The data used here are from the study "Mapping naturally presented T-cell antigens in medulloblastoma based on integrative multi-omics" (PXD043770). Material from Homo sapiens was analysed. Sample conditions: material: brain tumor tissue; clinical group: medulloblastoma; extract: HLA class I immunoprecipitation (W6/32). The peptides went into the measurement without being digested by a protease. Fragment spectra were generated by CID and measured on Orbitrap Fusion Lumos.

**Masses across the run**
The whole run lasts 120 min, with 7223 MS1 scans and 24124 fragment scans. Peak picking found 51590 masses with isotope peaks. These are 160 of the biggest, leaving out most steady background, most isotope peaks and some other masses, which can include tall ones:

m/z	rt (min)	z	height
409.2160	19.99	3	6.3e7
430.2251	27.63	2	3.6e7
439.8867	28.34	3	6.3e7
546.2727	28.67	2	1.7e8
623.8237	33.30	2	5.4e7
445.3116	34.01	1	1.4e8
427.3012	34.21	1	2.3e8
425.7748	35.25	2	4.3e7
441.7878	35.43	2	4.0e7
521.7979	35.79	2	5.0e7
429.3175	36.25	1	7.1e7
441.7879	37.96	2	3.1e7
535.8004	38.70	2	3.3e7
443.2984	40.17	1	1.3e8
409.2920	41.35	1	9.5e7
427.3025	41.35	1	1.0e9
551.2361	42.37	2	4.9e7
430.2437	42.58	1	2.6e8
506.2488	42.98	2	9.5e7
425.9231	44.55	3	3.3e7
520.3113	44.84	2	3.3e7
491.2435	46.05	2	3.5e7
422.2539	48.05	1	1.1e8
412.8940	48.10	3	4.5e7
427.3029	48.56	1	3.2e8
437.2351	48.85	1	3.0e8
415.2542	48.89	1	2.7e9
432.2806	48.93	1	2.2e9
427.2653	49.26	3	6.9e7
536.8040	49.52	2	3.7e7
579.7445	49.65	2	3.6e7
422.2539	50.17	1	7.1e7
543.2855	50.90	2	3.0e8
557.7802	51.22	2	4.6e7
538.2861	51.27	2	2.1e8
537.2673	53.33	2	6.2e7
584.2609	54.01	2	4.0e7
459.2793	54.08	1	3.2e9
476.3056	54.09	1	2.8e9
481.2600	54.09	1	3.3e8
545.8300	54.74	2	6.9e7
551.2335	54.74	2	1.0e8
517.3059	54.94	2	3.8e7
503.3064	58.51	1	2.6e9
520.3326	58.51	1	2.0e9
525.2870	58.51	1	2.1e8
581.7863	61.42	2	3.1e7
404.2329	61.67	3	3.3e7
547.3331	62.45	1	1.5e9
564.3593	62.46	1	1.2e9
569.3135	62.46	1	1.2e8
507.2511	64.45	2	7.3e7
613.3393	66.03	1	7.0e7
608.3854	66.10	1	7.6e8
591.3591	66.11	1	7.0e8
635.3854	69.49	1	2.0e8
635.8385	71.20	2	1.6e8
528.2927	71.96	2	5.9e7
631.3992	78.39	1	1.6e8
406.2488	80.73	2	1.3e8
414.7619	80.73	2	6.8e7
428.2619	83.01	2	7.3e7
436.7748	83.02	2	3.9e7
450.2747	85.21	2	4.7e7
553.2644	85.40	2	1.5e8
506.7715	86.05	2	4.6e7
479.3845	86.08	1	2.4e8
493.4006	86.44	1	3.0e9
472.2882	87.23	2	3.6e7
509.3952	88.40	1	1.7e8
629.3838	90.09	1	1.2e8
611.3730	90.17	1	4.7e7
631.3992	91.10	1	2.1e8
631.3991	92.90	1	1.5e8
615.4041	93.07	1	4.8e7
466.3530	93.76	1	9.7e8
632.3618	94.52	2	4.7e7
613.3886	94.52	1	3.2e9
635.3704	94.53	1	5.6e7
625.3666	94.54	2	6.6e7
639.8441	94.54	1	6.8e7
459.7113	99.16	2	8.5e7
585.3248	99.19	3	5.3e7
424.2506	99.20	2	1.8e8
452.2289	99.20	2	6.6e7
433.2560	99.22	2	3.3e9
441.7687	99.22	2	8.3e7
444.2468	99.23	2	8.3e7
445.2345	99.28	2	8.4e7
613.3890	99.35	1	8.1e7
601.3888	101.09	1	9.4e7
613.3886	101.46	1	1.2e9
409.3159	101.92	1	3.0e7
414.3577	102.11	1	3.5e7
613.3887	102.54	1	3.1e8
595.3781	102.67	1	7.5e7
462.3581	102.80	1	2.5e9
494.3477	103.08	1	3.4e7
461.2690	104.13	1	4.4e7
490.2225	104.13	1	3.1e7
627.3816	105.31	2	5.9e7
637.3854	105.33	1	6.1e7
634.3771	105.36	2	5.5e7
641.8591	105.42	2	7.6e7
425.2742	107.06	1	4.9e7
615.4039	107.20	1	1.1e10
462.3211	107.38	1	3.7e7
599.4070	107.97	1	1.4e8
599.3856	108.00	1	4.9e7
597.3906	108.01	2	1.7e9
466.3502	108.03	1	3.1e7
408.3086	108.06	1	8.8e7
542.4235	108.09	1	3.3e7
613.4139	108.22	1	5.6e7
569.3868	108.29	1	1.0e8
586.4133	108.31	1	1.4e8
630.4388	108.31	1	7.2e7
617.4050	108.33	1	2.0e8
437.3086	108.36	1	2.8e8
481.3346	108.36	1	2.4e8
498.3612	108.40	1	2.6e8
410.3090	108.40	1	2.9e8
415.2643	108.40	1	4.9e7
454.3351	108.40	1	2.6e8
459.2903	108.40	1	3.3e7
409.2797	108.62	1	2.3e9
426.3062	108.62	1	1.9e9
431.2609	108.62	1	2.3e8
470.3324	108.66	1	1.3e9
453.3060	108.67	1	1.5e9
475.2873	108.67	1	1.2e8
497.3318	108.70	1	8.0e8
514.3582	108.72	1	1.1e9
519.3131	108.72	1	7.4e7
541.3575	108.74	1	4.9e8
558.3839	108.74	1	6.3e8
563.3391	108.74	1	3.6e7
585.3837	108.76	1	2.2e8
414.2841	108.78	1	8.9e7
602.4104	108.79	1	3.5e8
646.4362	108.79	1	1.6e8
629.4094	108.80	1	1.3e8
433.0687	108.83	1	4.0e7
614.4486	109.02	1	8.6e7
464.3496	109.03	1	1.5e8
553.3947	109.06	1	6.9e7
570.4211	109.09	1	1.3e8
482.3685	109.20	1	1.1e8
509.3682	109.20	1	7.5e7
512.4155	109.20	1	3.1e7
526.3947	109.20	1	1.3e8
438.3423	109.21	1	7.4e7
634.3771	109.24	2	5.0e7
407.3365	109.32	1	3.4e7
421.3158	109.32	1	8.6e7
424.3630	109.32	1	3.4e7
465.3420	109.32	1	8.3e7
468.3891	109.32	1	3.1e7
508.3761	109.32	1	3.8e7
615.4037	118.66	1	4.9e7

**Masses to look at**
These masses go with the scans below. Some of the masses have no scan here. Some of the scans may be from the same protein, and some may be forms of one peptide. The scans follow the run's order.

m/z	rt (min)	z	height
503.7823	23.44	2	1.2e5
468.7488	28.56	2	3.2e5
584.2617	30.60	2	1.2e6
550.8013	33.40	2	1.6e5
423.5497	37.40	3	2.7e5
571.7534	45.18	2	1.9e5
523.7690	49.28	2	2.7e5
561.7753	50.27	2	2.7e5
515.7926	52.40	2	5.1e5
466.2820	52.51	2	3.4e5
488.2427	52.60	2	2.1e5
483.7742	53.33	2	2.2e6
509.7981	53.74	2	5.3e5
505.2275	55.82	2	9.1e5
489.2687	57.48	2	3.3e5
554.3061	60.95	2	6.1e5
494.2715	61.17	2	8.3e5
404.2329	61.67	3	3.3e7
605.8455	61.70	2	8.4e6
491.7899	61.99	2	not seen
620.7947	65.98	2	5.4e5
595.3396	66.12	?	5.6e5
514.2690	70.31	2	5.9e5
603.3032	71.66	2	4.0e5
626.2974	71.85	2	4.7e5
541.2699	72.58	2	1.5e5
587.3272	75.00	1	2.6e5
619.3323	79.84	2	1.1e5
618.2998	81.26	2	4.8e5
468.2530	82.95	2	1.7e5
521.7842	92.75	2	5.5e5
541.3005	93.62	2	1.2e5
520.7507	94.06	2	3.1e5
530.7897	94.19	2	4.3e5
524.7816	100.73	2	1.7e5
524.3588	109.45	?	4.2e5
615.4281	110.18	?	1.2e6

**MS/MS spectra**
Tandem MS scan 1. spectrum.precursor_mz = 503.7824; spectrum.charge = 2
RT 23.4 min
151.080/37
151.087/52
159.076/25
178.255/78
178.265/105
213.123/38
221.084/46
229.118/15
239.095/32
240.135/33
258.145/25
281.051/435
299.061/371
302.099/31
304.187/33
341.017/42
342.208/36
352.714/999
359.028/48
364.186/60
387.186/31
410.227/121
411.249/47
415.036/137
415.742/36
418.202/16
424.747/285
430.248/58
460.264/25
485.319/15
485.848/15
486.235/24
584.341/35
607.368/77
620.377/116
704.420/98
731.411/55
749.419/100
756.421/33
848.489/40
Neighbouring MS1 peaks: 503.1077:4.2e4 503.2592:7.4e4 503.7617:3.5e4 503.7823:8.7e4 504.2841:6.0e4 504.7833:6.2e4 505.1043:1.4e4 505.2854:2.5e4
Best candidate: SAVEKKPTF
Assignment confidence: very high
Fragment ions: y3 (364.186); y5 (620.377); y6 (749.419); y7 (848.489); y7^2 (424.747); y8^2 (460.264); b2 (159.076); b3 (258.145); b4 (387.186); y6-H2O (731.411); y7-H2O^2 (415.742); b3-H2O (240.135)
Apparently also in the isolation window: GEDPPVHVR (2+, m/z 503.26): b3 (302.099); y3 (411.249); y5 (607.368); y6 (704.420)

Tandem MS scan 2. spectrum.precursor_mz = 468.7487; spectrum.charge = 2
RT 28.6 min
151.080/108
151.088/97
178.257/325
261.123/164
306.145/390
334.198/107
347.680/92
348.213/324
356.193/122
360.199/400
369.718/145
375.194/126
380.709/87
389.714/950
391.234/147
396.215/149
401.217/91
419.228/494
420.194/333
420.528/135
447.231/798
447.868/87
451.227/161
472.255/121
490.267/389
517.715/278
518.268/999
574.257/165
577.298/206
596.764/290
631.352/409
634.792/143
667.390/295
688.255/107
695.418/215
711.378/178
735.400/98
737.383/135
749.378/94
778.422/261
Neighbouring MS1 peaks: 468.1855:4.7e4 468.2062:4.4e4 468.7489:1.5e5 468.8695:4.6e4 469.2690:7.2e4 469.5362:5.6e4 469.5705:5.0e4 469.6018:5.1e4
Best candidate: SAFLASGQR
Assignment confidence: very high
Fragment ions: y3 (360.199); y4 (447.231); y5 (518.268); y6 (631.352); y7 (778.422); y7^2 (389.714); b3 (306.145); b4 (419.228); b5 (490.267); b6 (577.298); y7-H2O^2 (380.709); b4-H2O (401.217); b5-H2O (472.255); a4 (391.234)

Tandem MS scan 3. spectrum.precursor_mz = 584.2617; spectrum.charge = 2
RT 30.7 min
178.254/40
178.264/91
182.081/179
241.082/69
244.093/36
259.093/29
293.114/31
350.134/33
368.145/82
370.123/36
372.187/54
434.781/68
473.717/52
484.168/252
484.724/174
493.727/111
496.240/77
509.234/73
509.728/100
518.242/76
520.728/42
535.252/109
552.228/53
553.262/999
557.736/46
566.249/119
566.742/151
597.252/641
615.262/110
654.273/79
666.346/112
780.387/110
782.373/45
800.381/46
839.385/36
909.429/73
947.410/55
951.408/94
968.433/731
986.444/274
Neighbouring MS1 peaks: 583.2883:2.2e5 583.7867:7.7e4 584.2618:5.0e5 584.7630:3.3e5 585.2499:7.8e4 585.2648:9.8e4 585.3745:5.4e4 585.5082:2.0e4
Best candidate: EEENLGKGEY
Assignment confidence: very high
Fragment ions: y1 (182.081); y3 (368.145); y4 (496.240); y5 (553.262); y6 (666.346); y7 (780.387); y8 (909.429); b2 (259.093); b5 (615.262); b7 (800.381); b9 (986.444); b9^2 (493.727); y2-H2O (293.114); y3-H2O (350.134); y5-H2O (535.252); b2-H2O (241.082); b3-H2O (370.123); b4-H2O (484.168); b5-H2O (597.252); b6-H2O (654.273); b7-H2O (782.373); b8-H2O (839.385); b9-H2O (968.433); b9-H2O^2 (484.724); int. EN (244.093); int. GKGE (372.187)

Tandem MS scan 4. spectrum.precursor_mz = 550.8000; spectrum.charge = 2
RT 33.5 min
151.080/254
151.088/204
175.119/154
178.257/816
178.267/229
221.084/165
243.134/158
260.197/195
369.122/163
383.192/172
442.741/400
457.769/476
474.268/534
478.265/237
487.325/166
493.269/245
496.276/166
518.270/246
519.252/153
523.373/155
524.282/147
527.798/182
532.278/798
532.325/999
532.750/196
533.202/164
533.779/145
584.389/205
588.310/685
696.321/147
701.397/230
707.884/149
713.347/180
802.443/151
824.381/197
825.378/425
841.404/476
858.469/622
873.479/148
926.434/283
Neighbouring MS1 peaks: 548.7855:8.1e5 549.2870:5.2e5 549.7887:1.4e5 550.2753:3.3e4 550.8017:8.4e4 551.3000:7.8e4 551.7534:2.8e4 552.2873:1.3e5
Best candidate: LENEQVQKL
Assignment confidence: very high
Fragment ions: y2 (260.197); y4 (487.325); y7 (858.469); b2 (243.134); b6 (713.347); b7 (841.404); b6-NH3 (696.321); b7-NH3 (824.381)
Apparently also in the isolation window: EVATLNPTTR (2+, m/z 551.30): y1 (175.119); y4 (474.268); y5 (588.310); y6 (701.397); y7 (802.443); y8 (873.479)

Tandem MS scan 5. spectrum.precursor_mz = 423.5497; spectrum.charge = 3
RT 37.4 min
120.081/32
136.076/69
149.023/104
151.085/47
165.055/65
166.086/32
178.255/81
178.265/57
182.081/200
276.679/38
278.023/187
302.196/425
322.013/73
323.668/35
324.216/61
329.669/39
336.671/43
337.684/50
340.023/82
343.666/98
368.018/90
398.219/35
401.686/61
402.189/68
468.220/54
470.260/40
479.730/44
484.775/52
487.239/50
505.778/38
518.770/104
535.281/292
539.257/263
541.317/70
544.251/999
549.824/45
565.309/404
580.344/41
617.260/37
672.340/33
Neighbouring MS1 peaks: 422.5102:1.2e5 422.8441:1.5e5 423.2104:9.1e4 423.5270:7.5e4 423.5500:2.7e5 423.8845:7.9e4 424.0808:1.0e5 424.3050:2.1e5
Best candidate: EEARAFNRIY
Assignment confidence: high
Fragment ions: y1 (182.081); y4 (565.309); y7^2 (470.260); y8^2 (505.778); b4-H2O (468.220); b5-H2O (539.257); b6-H2O^2 (343.666); b9-H2O^2 (535.281); F immonium (120.081); Y immonium (136.076)

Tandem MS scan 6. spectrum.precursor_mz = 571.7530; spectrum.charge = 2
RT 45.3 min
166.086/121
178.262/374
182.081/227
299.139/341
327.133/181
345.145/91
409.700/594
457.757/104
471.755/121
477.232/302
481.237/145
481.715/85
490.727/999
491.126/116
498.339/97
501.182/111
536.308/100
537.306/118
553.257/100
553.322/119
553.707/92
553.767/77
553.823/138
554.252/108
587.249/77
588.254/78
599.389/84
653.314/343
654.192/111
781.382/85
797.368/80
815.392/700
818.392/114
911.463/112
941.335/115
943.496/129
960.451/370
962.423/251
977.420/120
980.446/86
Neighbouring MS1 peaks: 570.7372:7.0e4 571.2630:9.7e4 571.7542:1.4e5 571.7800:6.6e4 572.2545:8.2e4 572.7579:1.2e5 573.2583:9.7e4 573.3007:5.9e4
Best candidate: no confident match

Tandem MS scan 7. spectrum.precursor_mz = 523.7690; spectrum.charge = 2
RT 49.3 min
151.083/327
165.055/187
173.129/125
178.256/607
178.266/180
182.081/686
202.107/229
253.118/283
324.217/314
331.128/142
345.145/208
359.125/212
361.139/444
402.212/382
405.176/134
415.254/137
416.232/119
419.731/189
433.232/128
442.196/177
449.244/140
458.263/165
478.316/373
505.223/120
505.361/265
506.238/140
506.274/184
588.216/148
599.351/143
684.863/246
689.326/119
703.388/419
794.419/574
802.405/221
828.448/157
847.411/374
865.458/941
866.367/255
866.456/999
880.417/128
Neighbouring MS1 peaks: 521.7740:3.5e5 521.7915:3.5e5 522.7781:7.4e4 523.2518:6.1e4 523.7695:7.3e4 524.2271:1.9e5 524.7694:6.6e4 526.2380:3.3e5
Best candidate: KFYNAGLAY
Assignment confidence: high
Fragment ions: y1 (182.081); y2 (253.118); b7 (794.419); b8 (865.458); b8^2 (433.232); b8+i (866.456)

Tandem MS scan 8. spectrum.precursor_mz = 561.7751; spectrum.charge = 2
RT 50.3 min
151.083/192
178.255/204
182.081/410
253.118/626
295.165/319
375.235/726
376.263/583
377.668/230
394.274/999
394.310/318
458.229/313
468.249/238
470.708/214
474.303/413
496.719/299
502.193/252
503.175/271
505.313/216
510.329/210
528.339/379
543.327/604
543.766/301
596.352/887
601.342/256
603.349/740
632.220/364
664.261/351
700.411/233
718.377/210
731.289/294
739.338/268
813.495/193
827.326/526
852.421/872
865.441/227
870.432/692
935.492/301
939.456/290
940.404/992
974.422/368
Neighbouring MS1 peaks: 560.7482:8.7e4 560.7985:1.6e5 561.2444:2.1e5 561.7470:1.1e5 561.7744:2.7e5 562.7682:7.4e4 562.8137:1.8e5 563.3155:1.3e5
Best candidate: EEQDRVLSF
Assignment confidence: low
Fragment ions: y2 (253.118); b7 (870.432); y5-H2O (603.349); y6-H2O (718.377); b6-H2O (739.338); b7-H2O (852.421); b8-H2O (939.456)
Apparently also in the isolation window: AM[Oxidation]SQETYLY (2+, m/z 561.24): y1 (182.081); y2 (295.165); y3 (458.229); b6 (664.261); b7 (827.326); b8 (940.404)

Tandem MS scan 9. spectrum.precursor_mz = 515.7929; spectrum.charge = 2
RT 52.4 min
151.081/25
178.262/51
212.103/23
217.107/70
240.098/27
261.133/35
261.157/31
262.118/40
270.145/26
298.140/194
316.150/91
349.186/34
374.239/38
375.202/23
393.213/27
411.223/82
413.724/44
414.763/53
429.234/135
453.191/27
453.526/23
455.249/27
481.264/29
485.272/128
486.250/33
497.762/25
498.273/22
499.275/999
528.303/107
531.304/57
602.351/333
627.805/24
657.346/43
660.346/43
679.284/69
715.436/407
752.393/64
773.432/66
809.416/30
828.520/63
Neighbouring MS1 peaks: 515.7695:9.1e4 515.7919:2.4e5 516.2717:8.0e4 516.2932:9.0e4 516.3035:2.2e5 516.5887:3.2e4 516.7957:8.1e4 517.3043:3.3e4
Best candidate: DSILVEINK
Assignment confidence: very high
Fragment ions: y2 (261.157); y3 (374.239); y5 (602.351); y6 (715.436); y7 (828.520); y7^2 (414.763); b3 (316.150); b4 (429.234); b5 (528.303); b6 (657.346); y4-H2O (485.272); b3-H2O (298.140); b4-H2O (411.223)

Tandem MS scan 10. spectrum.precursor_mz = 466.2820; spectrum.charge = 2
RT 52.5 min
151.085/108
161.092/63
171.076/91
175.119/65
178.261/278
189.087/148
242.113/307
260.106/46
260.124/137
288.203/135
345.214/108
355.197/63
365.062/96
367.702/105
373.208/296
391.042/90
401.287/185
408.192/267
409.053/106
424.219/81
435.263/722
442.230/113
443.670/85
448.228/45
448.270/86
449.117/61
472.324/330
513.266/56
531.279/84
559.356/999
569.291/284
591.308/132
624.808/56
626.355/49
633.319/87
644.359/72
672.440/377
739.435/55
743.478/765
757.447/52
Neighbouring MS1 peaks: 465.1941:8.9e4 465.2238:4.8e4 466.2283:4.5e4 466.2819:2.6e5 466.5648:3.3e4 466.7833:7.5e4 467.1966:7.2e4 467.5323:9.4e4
Best candidate: TSALSAILR
Assignment confidence: very high
Fragment ions: y1 (175.119); y2 (288.203); y3 (401.287); y4 (472.324); y5 (559.356); y6 (672.440); y7 (743.478); b2 (189.087); b3 (260.124); b4 (373.208); b6 (531.279); b7 (644.359); b8 (757.447); b2-H2O (171.076); b3-H2O (242.113); b4-H2O (355.197); b5-H2O (442.230); b6-H2O (513.266); b7-H2O (626.355); b8-H2O (739.435); a2 (161.092); a4 (345.214)

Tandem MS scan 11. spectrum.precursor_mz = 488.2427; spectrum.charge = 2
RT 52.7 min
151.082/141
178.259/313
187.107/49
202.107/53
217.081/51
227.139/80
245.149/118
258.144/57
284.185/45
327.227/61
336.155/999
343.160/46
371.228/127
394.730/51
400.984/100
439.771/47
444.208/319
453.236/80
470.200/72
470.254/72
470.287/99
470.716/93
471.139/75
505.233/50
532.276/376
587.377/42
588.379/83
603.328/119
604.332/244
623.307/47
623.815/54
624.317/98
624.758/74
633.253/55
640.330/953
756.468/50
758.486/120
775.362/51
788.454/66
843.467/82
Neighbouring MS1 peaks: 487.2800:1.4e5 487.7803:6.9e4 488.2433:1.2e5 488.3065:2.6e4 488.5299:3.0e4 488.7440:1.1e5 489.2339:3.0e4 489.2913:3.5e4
Best candidate: SLNEPVPGY
Assignment confidence: high
Fragment ions: y3 (336.155); y5 (532.276); y7 (775.362); b4 (444.208); b6 (640.330); b6-NH3 (623.307)

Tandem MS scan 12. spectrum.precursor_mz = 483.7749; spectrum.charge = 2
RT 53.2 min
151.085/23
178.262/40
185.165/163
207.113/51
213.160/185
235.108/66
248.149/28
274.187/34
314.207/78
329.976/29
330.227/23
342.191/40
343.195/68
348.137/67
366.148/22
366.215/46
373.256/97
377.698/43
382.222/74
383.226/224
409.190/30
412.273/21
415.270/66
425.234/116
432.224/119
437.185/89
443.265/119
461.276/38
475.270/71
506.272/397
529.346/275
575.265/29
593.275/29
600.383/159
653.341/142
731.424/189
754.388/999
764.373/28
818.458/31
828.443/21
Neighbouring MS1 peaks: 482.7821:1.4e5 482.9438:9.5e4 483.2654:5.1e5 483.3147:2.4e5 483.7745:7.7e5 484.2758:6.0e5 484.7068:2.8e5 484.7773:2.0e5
Best candidate: VITFPRAY
Assignment confidence: high
Fragment ions: y4 (506.272); y5 (653.341); y6 (754.388); y6^2 (377.698); b2 (213.160); b3 (314.207); b4 (461.276); y2-H2O (235.108); y7-H2O^2 (425.234); b4-H2O (443.265); a2 (185.165)

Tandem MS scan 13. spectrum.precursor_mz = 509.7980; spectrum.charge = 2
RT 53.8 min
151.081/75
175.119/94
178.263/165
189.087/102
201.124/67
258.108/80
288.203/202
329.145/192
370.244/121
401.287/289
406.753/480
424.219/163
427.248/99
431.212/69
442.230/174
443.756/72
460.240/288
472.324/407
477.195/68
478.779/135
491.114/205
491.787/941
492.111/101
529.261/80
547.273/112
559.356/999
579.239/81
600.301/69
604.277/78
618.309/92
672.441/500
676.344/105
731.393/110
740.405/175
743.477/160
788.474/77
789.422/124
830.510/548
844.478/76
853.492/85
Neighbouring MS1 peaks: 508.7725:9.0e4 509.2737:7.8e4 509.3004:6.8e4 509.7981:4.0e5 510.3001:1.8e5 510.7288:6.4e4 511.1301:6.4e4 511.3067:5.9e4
Against scan 10, this peptide measures about 87.03 Da heavier. The peaks in common include that scan's y1, y2, y3, y4, y5, y6 and y7. Moved by the same mass: scan 10's b4 to 460.240 (b5 here), b6 to 618.309 (b7 here), b7 to 731.393 (b8 here), b8 to 844.478 (b9 here).
Best candidate: STSALSAILR
Assignment confidence: very high
Fragment ions: y1 (175.119); y2 (288.203); y3 (401.287); y4 (472.324); y5 (559.356); y6 (672.441); y7 (743.477); y8 (830.510); b2 (189.087); b5 (460.240); b6 (547.273); b7 (618.309); b8 (731.393); b9 (844.478); y8-H2O^2 (406.753); b3-H2O (258.108); b4-H2O (329.145); b5-H2O (442.230); b6-H2O (529.261); b7-H2O (600.301); int. LS (201.124)

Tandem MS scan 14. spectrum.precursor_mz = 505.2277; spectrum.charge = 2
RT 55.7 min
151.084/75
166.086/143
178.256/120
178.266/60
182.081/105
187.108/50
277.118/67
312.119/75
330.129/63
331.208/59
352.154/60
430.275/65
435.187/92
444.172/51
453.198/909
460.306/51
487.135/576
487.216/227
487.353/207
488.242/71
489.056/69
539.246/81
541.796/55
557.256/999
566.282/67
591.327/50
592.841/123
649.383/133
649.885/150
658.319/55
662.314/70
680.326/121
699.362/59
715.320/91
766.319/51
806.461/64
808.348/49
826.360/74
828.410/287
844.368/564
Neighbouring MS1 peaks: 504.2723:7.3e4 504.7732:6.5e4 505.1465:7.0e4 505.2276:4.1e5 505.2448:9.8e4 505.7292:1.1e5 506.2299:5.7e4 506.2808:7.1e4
Best candidate: EEAGGLGTEF
Assignment confidence: very high
Fragment ions: y1 (166.086); y4 (453.198); y5 (566.282); y7 (680.326); b3 (330.129); b5 (444.172); b6 (557.256); b8 (715.320); b9 (844.368); y2-H2O (277.118); y4-H2O (435.187); y7-H2O (662.314); b3-H2O (312.119); b6-H2O (539.246); b9-H2O (826.360)

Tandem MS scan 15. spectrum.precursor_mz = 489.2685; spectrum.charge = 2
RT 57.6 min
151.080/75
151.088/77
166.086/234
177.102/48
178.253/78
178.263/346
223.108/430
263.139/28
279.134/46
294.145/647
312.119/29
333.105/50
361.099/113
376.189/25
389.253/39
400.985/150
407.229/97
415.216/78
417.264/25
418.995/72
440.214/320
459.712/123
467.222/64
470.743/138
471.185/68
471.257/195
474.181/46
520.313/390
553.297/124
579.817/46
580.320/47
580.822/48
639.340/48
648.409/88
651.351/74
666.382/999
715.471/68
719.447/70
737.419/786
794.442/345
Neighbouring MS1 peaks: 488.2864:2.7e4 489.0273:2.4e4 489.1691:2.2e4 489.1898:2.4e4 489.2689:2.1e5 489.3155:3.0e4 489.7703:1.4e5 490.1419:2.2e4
Best candidate: EEAKLLAGF
Assignment confidence: very high
Fragment ions: y1 (166.086); y2 (223.108); y3 (294.145); y4 (407.229); y5 (520.313); y6 (648.409); y7 (719.447); b3-H2O (312.119); b4-H2O (440.214); b5-H2O (553.297); b6-H2O (666.382); b7-H2O (737.419); b8-H2O (794.442)

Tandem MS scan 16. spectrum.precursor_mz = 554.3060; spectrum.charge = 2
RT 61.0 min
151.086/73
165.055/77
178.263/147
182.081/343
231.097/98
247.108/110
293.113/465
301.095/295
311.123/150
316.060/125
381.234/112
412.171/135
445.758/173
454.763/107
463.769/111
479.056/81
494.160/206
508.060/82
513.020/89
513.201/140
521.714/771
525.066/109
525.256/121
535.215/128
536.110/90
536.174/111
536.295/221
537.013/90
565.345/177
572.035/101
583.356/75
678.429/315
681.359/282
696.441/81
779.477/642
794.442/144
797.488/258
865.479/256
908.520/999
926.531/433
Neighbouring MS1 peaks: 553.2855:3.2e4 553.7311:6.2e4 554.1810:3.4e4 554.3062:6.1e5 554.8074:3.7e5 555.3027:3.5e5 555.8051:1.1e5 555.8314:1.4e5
Best candidate: ELALRLTEY
Assignment confidence: very high
Fragment ions: y1 (182.081); y2 (311.123); y3 (412.171); y4 (525.256); y5 (681.359); y6 (794.442); y7 (865.479); b5 (583.356); b6 (696.441); b7 (797.488); b8 (926.531); b8^2 (463.769); y2-H2O (293.113); b5-H2O (565.345); b6-H2O (678.429); b7-H2O (779.477); b8-H2O (908.520); b8-H2O^2 (454.763); int. TE (231.097)

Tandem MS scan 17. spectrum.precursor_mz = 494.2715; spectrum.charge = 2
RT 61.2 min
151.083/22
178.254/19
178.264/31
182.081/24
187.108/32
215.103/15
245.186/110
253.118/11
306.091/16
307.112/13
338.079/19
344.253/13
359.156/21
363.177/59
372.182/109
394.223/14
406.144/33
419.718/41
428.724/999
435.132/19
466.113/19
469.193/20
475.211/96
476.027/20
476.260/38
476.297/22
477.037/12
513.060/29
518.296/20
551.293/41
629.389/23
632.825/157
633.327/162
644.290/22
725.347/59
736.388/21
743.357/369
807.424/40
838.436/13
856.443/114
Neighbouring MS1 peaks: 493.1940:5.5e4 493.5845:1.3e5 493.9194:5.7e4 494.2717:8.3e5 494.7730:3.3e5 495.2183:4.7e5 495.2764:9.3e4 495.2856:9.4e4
Best candidate: QETPTSVLL
Assignment confidence: very high
Fragment ions: y2 (245.186); y3 (344.253); y6 (629.389); b3 (359.156); b6 (644.290); b7 (743.357); b8 (856.443); b7-H2O (725.347); b8-H2O (838.436)

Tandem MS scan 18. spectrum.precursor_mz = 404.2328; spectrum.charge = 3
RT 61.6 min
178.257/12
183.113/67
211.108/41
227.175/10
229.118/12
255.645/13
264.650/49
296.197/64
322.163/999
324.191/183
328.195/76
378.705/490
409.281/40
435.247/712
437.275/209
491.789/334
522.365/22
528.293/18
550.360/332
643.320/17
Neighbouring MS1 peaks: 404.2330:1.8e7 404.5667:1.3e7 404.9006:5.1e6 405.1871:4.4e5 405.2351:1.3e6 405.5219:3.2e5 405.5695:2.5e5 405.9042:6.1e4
Best candidate: EVILIDPFHK
Assignment confidence: very high
Fragment ions: y4 (528.293); y4^2 (264.650); y5 (643.320); y5^2 (322.163); y6^2 (378.705); y7^2 (435.247); y8^2 (491.789); y8^3 (328.195); b2 (229.118); b2-H2O (211.108); b3-H2O (324.191); b4-H2O (437.275); b5-H2O (550.360); int. IL (227.175)

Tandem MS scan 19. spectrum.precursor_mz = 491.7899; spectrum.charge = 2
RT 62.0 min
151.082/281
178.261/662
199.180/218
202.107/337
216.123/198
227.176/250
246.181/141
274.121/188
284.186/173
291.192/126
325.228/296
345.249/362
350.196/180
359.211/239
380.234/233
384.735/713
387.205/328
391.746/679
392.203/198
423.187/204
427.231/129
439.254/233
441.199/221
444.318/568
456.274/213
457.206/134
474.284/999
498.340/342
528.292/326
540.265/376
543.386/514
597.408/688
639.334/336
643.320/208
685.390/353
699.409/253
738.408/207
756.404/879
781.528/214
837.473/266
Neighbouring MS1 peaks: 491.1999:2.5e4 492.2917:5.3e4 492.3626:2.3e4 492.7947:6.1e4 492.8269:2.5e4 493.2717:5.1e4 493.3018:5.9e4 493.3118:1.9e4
Best candidate: ILIDPFHK
Assignment confidence: moderate
Other candidates: IIIDKPHF (very low)
Fragment ions for the first candidate: y4 (528.292); y5 (643.320); y6 (756.404); b2 (227.176); b6 (699.409); a2 (199.180)

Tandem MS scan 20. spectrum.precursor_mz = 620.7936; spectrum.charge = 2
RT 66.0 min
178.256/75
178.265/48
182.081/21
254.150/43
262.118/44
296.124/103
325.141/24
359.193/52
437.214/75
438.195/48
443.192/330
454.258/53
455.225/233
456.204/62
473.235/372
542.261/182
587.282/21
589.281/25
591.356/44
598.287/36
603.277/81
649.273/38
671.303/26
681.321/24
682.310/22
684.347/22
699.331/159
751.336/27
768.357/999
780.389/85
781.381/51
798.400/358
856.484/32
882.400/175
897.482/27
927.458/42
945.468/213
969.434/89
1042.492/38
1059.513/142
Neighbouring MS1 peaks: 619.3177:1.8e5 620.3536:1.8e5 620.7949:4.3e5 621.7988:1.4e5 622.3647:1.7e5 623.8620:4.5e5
Best candidate: GTLSNPEVFNY
Assignment confidence: very high
Fragment ions: y1 (182.081); y2 (296.124); y3 (443.192); y4 (542.261); y5 (671.303); y6 (768.357); y7 (882.400); y8 (969.434); b4 (359.193); b5 (473.235); b7 (699.331); b8 (798.400); b9 (945.468); b10 (1059.513); y6-NH3 (751.336); b3-H2O (254.150); b5-H2O (455.225); b7-H2O (681.321); b7-NH3 (682.310); b8-H2O (780.389); b9-H2O (927.458); b10-NH3 (1042.492); int. FN (262.118); int. PEVFN (587.282)

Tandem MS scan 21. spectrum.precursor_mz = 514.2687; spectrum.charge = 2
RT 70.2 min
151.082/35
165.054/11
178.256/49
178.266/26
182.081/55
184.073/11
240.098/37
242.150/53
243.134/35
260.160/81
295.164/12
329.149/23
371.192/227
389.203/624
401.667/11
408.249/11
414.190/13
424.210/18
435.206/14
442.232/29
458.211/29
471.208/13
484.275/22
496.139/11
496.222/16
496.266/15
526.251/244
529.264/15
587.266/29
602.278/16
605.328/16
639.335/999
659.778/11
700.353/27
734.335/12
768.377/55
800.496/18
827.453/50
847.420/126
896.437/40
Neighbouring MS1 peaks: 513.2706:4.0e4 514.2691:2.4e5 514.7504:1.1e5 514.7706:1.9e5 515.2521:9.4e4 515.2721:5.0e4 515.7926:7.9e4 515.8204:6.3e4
Best candidate: AEPDIIEQL
Assignment confidence: very high
Fragment ions: y2 (260.160); y3 (389.203); y7 (827.453); b5 (526.251); b6 (639.335); b7 (768.377); b8 (896.437); y2-H2O (242.150); y2-NH3 (243.134); y3-H2O (371.192); y4-H2O (484.275)

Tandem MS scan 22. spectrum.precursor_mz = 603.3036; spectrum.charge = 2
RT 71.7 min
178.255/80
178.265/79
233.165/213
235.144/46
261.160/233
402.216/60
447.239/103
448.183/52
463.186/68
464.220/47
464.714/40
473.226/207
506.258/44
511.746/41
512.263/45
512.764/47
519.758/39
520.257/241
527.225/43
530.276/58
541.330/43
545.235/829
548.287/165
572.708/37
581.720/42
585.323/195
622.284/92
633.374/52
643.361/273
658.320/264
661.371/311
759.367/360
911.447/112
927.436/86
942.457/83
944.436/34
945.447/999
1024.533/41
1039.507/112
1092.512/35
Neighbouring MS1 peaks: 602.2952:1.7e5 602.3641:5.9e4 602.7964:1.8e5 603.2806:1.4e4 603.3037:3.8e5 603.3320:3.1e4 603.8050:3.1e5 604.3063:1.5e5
Best candidate: IFWTLPHEY
Assignment confidence: very high
Fragment ions: y3 (448.183); y4 (545.235); y5 (658.320); y6 (759.367); y7 (945.447); y7^2 (473.226); y8 (1092.512); b2 (261.160); b3 (447.239); b4 (548.287); b5 (661.371); b8 (1024.533); b8^2 (512.764); y4-H2O (527.225); y7-H2O (927.436); y7-H2O^2 (464.220); b4-H2O (530.276); b5-H2O (643.361); a2 (233.165); a5 (633.374)

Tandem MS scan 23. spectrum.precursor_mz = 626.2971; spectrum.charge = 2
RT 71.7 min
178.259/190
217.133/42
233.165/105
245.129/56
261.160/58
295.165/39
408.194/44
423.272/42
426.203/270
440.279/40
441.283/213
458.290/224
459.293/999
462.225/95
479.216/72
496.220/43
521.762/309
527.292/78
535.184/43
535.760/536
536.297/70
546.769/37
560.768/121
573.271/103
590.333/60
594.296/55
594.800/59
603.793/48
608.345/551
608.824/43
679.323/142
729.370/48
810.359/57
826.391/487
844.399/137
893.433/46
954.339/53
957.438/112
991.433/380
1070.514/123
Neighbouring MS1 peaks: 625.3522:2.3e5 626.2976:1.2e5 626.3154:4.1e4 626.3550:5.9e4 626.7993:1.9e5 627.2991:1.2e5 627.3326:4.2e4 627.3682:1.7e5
Best candidate: FIM[Oxidation]DRFPFY
Assignment confidence: very high
Fragment ions: y3 (426.203); y4 (573.271); y5 (729.370); y6 (844.399); y7 (991.433); y7^2 (496.220); b2 (261.160); b3 (408.194); b5 (679.323); b6 (826.391); b7^2 (462.225); b8 (1070.514); b8^2 (535.760); a2 (233.165); precursor-CH4SO^2 (594.296); int. FP-CO (217.133); int. FP (245.129); precursor-CH4SO^2+i (594.800)

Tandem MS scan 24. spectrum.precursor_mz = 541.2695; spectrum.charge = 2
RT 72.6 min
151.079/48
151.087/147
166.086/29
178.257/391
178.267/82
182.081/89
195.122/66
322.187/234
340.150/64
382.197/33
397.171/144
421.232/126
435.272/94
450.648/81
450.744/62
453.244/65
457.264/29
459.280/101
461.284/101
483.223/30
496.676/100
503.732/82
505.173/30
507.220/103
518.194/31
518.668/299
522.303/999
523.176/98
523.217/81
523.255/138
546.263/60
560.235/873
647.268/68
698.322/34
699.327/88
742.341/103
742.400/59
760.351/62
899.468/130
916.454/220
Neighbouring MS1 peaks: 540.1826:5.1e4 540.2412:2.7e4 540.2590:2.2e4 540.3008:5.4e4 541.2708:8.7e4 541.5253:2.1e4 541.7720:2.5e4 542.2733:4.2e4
Best candidate: [Gln->pyro-Glu]-QEVGYSIRF
Assignment confidence: very high
Fragment ions: y1 (166.086); y2 (322.187); y3 (435.272); y4 (522.303); y7^2 (421.232); b3 (340.150); b4 (397.171); b5 (560.235); b6 (647.268); b7 (760.351); b8 (916.454); b7-H2O (742.341)

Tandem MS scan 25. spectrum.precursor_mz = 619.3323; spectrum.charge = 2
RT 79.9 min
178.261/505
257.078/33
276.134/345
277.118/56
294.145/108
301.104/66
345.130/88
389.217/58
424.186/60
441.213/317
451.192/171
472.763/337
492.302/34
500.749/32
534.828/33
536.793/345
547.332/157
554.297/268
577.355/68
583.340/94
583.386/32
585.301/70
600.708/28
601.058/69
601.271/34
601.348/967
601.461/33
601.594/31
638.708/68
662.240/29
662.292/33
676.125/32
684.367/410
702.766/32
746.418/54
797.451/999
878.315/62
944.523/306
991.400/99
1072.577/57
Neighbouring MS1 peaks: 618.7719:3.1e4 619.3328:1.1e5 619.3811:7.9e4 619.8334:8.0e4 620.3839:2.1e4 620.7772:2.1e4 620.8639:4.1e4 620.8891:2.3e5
Best candidate: READLVIFQF
Assignment confidence: very high
Fragment ions: y2 (294.145); y3 (441.213); y4 (554.297); b5 (585.301); b6 (684.367); b7 (797.451); b8 (944.523); b8^2 (472.763); b9 (1072.577); b9^2 (536.793); y2-H2O (276.134); y2-NH3 (277.118); y3-NH3 (424.186); int. IFQ (389.217)

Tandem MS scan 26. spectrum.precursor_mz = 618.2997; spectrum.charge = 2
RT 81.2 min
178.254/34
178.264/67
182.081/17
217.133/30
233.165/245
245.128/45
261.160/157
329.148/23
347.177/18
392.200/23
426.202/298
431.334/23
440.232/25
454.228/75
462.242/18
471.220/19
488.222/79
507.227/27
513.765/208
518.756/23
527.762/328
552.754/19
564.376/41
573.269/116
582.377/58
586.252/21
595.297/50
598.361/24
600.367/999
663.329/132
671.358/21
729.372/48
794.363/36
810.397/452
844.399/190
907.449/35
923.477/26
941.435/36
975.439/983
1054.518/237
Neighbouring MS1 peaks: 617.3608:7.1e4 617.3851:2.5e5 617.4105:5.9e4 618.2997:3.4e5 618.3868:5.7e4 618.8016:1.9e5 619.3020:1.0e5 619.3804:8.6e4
Relative to scan 23, the neutral mass is about 15.99 Da lighter. Shared peaks include scan 23's b2, y3, y4, y5 and y6. Shifted by that mass, divided by the ion's charge: scan 23's b3 to 392.200, b5 to 663.329, b6 to 810.397, b7^2 to 454.228, b8 to 1054.518.
Best candidate: FIMDRFPFY
Assignment confidence: very high
Fragment ions: y1 (182.081); y2 (329.148); y3 (426.202); y4 (573.269); y5 (729.372); y6 (844.399); y7 (975.439); y7^2 (488.222); b2 (261.160); b3 (392.200); b4 (507.227); b5 (663.329); b6 (810.397); b7 (907.449); b7^2 (454.228); b8 (1054.518); b8^2 (527.762); b8-H2O^2 (518.756); a2 (233.165); int. FP-CO (217.133); int. FP (245.128)

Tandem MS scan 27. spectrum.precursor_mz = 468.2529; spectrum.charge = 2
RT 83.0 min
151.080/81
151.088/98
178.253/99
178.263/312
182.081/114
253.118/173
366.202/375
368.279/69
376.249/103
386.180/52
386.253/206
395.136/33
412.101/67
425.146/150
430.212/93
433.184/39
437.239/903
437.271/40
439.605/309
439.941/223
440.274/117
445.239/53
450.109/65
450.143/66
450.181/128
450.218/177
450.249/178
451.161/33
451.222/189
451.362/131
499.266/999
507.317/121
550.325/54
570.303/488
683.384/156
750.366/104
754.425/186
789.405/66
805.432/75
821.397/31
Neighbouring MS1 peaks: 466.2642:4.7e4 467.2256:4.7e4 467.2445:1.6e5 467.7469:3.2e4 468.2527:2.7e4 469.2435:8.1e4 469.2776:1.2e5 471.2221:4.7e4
Best candidate: GAWALALAY
Assignment confidence: very high
Fragment ions: y1 (182.081); y2 (253.118); y3 (366.202); y4 (437.239); y5 (550.325); b4 (386.180); b5 (499.266); b6 (570.303); b7 (683.384); b8 (754.425)

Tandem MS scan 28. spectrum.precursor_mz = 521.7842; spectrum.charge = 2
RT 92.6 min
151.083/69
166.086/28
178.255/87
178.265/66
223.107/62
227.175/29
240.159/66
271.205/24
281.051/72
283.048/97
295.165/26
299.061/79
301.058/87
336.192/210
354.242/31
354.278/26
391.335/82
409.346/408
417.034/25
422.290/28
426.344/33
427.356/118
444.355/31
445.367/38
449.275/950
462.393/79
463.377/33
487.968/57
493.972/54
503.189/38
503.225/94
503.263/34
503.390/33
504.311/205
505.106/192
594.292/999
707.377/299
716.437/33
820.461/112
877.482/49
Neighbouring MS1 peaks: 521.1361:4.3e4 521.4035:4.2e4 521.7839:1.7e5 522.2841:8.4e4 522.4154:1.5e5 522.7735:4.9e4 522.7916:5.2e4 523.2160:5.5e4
Best candidate: YYPGIILGF
Assignment confidence: very high
Fragment ions: y1 (166.086); y2 (223.107); y3 (336.192); y4 (449.275); y7 (716.437); b5 (594.292); b6 (707.377); b7 (820.461); b8 (877.482); int. II (227.175)

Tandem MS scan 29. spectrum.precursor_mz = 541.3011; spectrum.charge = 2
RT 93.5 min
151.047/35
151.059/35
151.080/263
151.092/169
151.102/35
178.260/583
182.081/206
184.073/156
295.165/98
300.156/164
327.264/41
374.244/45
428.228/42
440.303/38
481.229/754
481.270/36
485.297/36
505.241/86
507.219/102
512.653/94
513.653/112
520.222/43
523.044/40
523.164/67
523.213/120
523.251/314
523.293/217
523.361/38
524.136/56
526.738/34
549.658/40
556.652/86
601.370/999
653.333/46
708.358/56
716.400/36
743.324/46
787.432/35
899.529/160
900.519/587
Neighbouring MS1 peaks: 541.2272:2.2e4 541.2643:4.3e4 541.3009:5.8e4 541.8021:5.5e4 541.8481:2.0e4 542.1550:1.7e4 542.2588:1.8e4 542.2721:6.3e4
Best candidate: LFLGGLDALY
Assignment confidence: very high
Fragment ions: y1 (182.081); y2 (295.165); y4 (481.229); y7 (708.358); b3 (374.244); b6 (601.370); b7 (716.400); b8 (787.432); b9 (900.519); int. LDA (300.156)

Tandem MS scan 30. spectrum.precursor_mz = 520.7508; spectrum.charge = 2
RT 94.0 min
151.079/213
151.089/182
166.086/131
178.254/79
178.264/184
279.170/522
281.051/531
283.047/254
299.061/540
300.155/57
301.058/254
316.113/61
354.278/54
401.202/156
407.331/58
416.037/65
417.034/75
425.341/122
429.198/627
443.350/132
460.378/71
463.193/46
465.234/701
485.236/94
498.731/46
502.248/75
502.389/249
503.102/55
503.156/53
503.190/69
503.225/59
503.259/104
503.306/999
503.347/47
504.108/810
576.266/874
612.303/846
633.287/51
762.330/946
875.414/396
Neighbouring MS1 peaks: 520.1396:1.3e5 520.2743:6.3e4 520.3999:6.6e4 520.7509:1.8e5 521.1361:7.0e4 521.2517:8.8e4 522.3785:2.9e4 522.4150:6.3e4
Best candidate: AEDIFGELF
Assignment confidence: very high
Fragment ions: y1 (166.086); y2 (279.170); y4 (465.234); y5 (612.303); b3 (316.113); b4 (429.198); b5 (576.266); b6 (633.287); b7 (762.330); b8 (875.414); a4 (401.202); int. GEL (300.155)

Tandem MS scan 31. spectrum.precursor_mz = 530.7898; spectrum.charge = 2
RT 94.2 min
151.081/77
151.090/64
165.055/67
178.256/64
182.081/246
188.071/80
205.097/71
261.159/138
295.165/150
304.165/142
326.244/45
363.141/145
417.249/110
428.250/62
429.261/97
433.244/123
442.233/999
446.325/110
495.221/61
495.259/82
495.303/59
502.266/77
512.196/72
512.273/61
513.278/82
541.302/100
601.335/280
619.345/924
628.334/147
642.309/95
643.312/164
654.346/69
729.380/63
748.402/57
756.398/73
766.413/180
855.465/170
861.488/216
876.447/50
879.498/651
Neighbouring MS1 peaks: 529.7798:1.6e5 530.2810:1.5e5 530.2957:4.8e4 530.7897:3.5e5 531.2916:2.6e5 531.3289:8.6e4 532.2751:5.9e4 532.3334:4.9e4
Best candidate: ALFTSVFLY
Assignment confidence: very high
Fragment ions: y1 (182.081); y2 (295.165); y3 (442.233); y4 (541.302); y5 (628.334); y6 (729.380); y7 (876.447); b4 (433.244); b6 (619.345); b7 (766.413); b8 (879.498); b5-H2O (502.266); b6-H2O (601.335); b7-H2O (748.402); b8-H2O (861.488); int. LF (261.159)

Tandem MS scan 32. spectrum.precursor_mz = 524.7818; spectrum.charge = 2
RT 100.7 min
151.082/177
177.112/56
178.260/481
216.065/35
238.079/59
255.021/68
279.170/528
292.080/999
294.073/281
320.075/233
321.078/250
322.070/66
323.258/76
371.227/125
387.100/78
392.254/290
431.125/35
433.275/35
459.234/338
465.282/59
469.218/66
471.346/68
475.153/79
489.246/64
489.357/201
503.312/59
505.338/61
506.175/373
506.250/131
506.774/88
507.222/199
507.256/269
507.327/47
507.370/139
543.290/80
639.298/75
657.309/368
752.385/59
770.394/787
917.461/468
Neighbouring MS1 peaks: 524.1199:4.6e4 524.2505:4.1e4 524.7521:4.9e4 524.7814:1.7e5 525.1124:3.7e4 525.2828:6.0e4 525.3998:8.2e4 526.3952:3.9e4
Best candidate: EEGDLLLFL
Assignment confidence: very high
Fragment ions: y2 (279.170); y3 (392.254); y4 (505.338); b6 (657.309); b7 (770.394); b8 (917.461); b6-H2O (639.298); b7-H2O (752.385)

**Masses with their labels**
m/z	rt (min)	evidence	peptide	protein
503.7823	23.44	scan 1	SAVEKKPTF	IFIT1
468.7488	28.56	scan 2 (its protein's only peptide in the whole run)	SAFLASGQR	TERF2IP (rests on one peptide)
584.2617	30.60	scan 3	EEENLGKGEY	NES
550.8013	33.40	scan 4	LENEQVQKL	GCC2
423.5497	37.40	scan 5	EEARAFNRIY	PUF60
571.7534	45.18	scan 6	unknown	-
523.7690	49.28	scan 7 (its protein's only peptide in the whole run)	KFYNAGLAY	RDH11 (rests on one peptide)
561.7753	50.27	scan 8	EEQDRVLSF (uncertain)	PECAM1, if the peptide is right
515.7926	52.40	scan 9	DSILVEINK	PLXNB2
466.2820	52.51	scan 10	TSALSAILR	HUWE1
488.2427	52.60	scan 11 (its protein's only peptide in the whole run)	SLNEPVPGY	CWF19L1 (rests on one peptide)
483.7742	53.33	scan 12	VITFPRAY	KDM5C (or a close relative)
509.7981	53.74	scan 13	STSALSAILR	HUWE1
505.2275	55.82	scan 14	EEAGGLGTEF	NES
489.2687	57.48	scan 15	EEAKLLAGF	KLHL7
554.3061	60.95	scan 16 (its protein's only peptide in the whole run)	ELALRLTEY	CCT4 (rests on one peptide)
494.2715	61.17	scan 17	QETPTSVLL	IFIT1
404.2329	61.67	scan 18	EVILIDPFHK	RPL15
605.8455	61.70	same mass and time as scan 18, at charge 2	EVILIDPFHK	RPL15
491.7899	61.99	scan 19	ILIDPFHK (uncertain)	RPL15, if the peptide is right
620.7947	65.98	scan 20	GTLSNPEVFNY	NQO2
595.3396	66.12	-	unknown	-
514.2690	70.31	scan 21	AEPDIIEQL	KLHL7
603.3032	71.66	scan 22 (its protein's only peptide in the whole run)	IFWTLPHEY	ARMT1 (rests on one peptide)
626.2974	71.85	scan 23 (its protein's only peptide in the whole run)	FIM[Oxidation]DRFPFY	FOXL1 (or a close relative) (rests on one peptide)
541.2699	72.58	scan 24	[Gln->pyro-Glu]-QEVGYSIRF	DHX15
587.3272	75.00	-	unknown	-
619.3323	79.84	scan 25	READLVIFQF	NQO2
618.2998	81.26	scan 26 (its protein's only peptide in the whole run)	FIMDRFPFY	FOXL1 (or a close relative) (rests on one peptide)
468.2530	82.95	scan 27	GAWALALAY	PHKB
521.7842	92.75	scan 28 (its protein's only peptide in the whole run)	YYPGIILGF	TMEM255B (rests on one peptide)
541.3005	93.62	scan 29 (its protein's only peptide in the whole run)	LFLGGLDALY	SEMA3G (rests on one peptide)
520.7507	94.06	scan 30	AEDIFGELF	WASF1 (or a close relative)
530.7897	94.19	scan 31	ALFTSVFLY	TMEM201
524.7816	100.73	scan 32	EEGDLLLFL	DHX15
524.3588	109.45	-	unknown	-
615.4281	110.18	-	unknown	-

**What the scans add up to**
- Scans 1 and 17: 2 peptides of Antiviral innate immune response effector IFIT1 (IFIT1, P09914). These scans cover residues 279-287 and 331-339 of its 478 residues.
- Scans 3 and 14: 2 peptides of Nestin (NES, P48681). These scans cover residues 919-928 and 1145-1154 of its 1621 residues.
- Scans 10 and 13: 2 peptides of E3 ubiquitin-protein ligase HUWE1 (HUWE1, Q7Z6Z7). These scans cover residues 3117-3126 of its 4374 residues.
- Scans 15 and 21: 2 peptides of Kelch-like protein 7 (KLHL7, Q8IXQ5). These scans cover residues 22-30 and 90-98 of its 586 residues.
- Scans 20 and 25: 2 peptides of Ribosyldihydronicotinamide dehydrogenase [quinone] (NQO2, P16083). These scans cover residues 58-68 and 93-102 of its 231 residues.
- Scans 24 and 32: 2 peptides of ATP-dependent RNA helicase DHX15 (DHX15, O43143). These scans cover residues 215-223 and 348-356 of its 795 residues.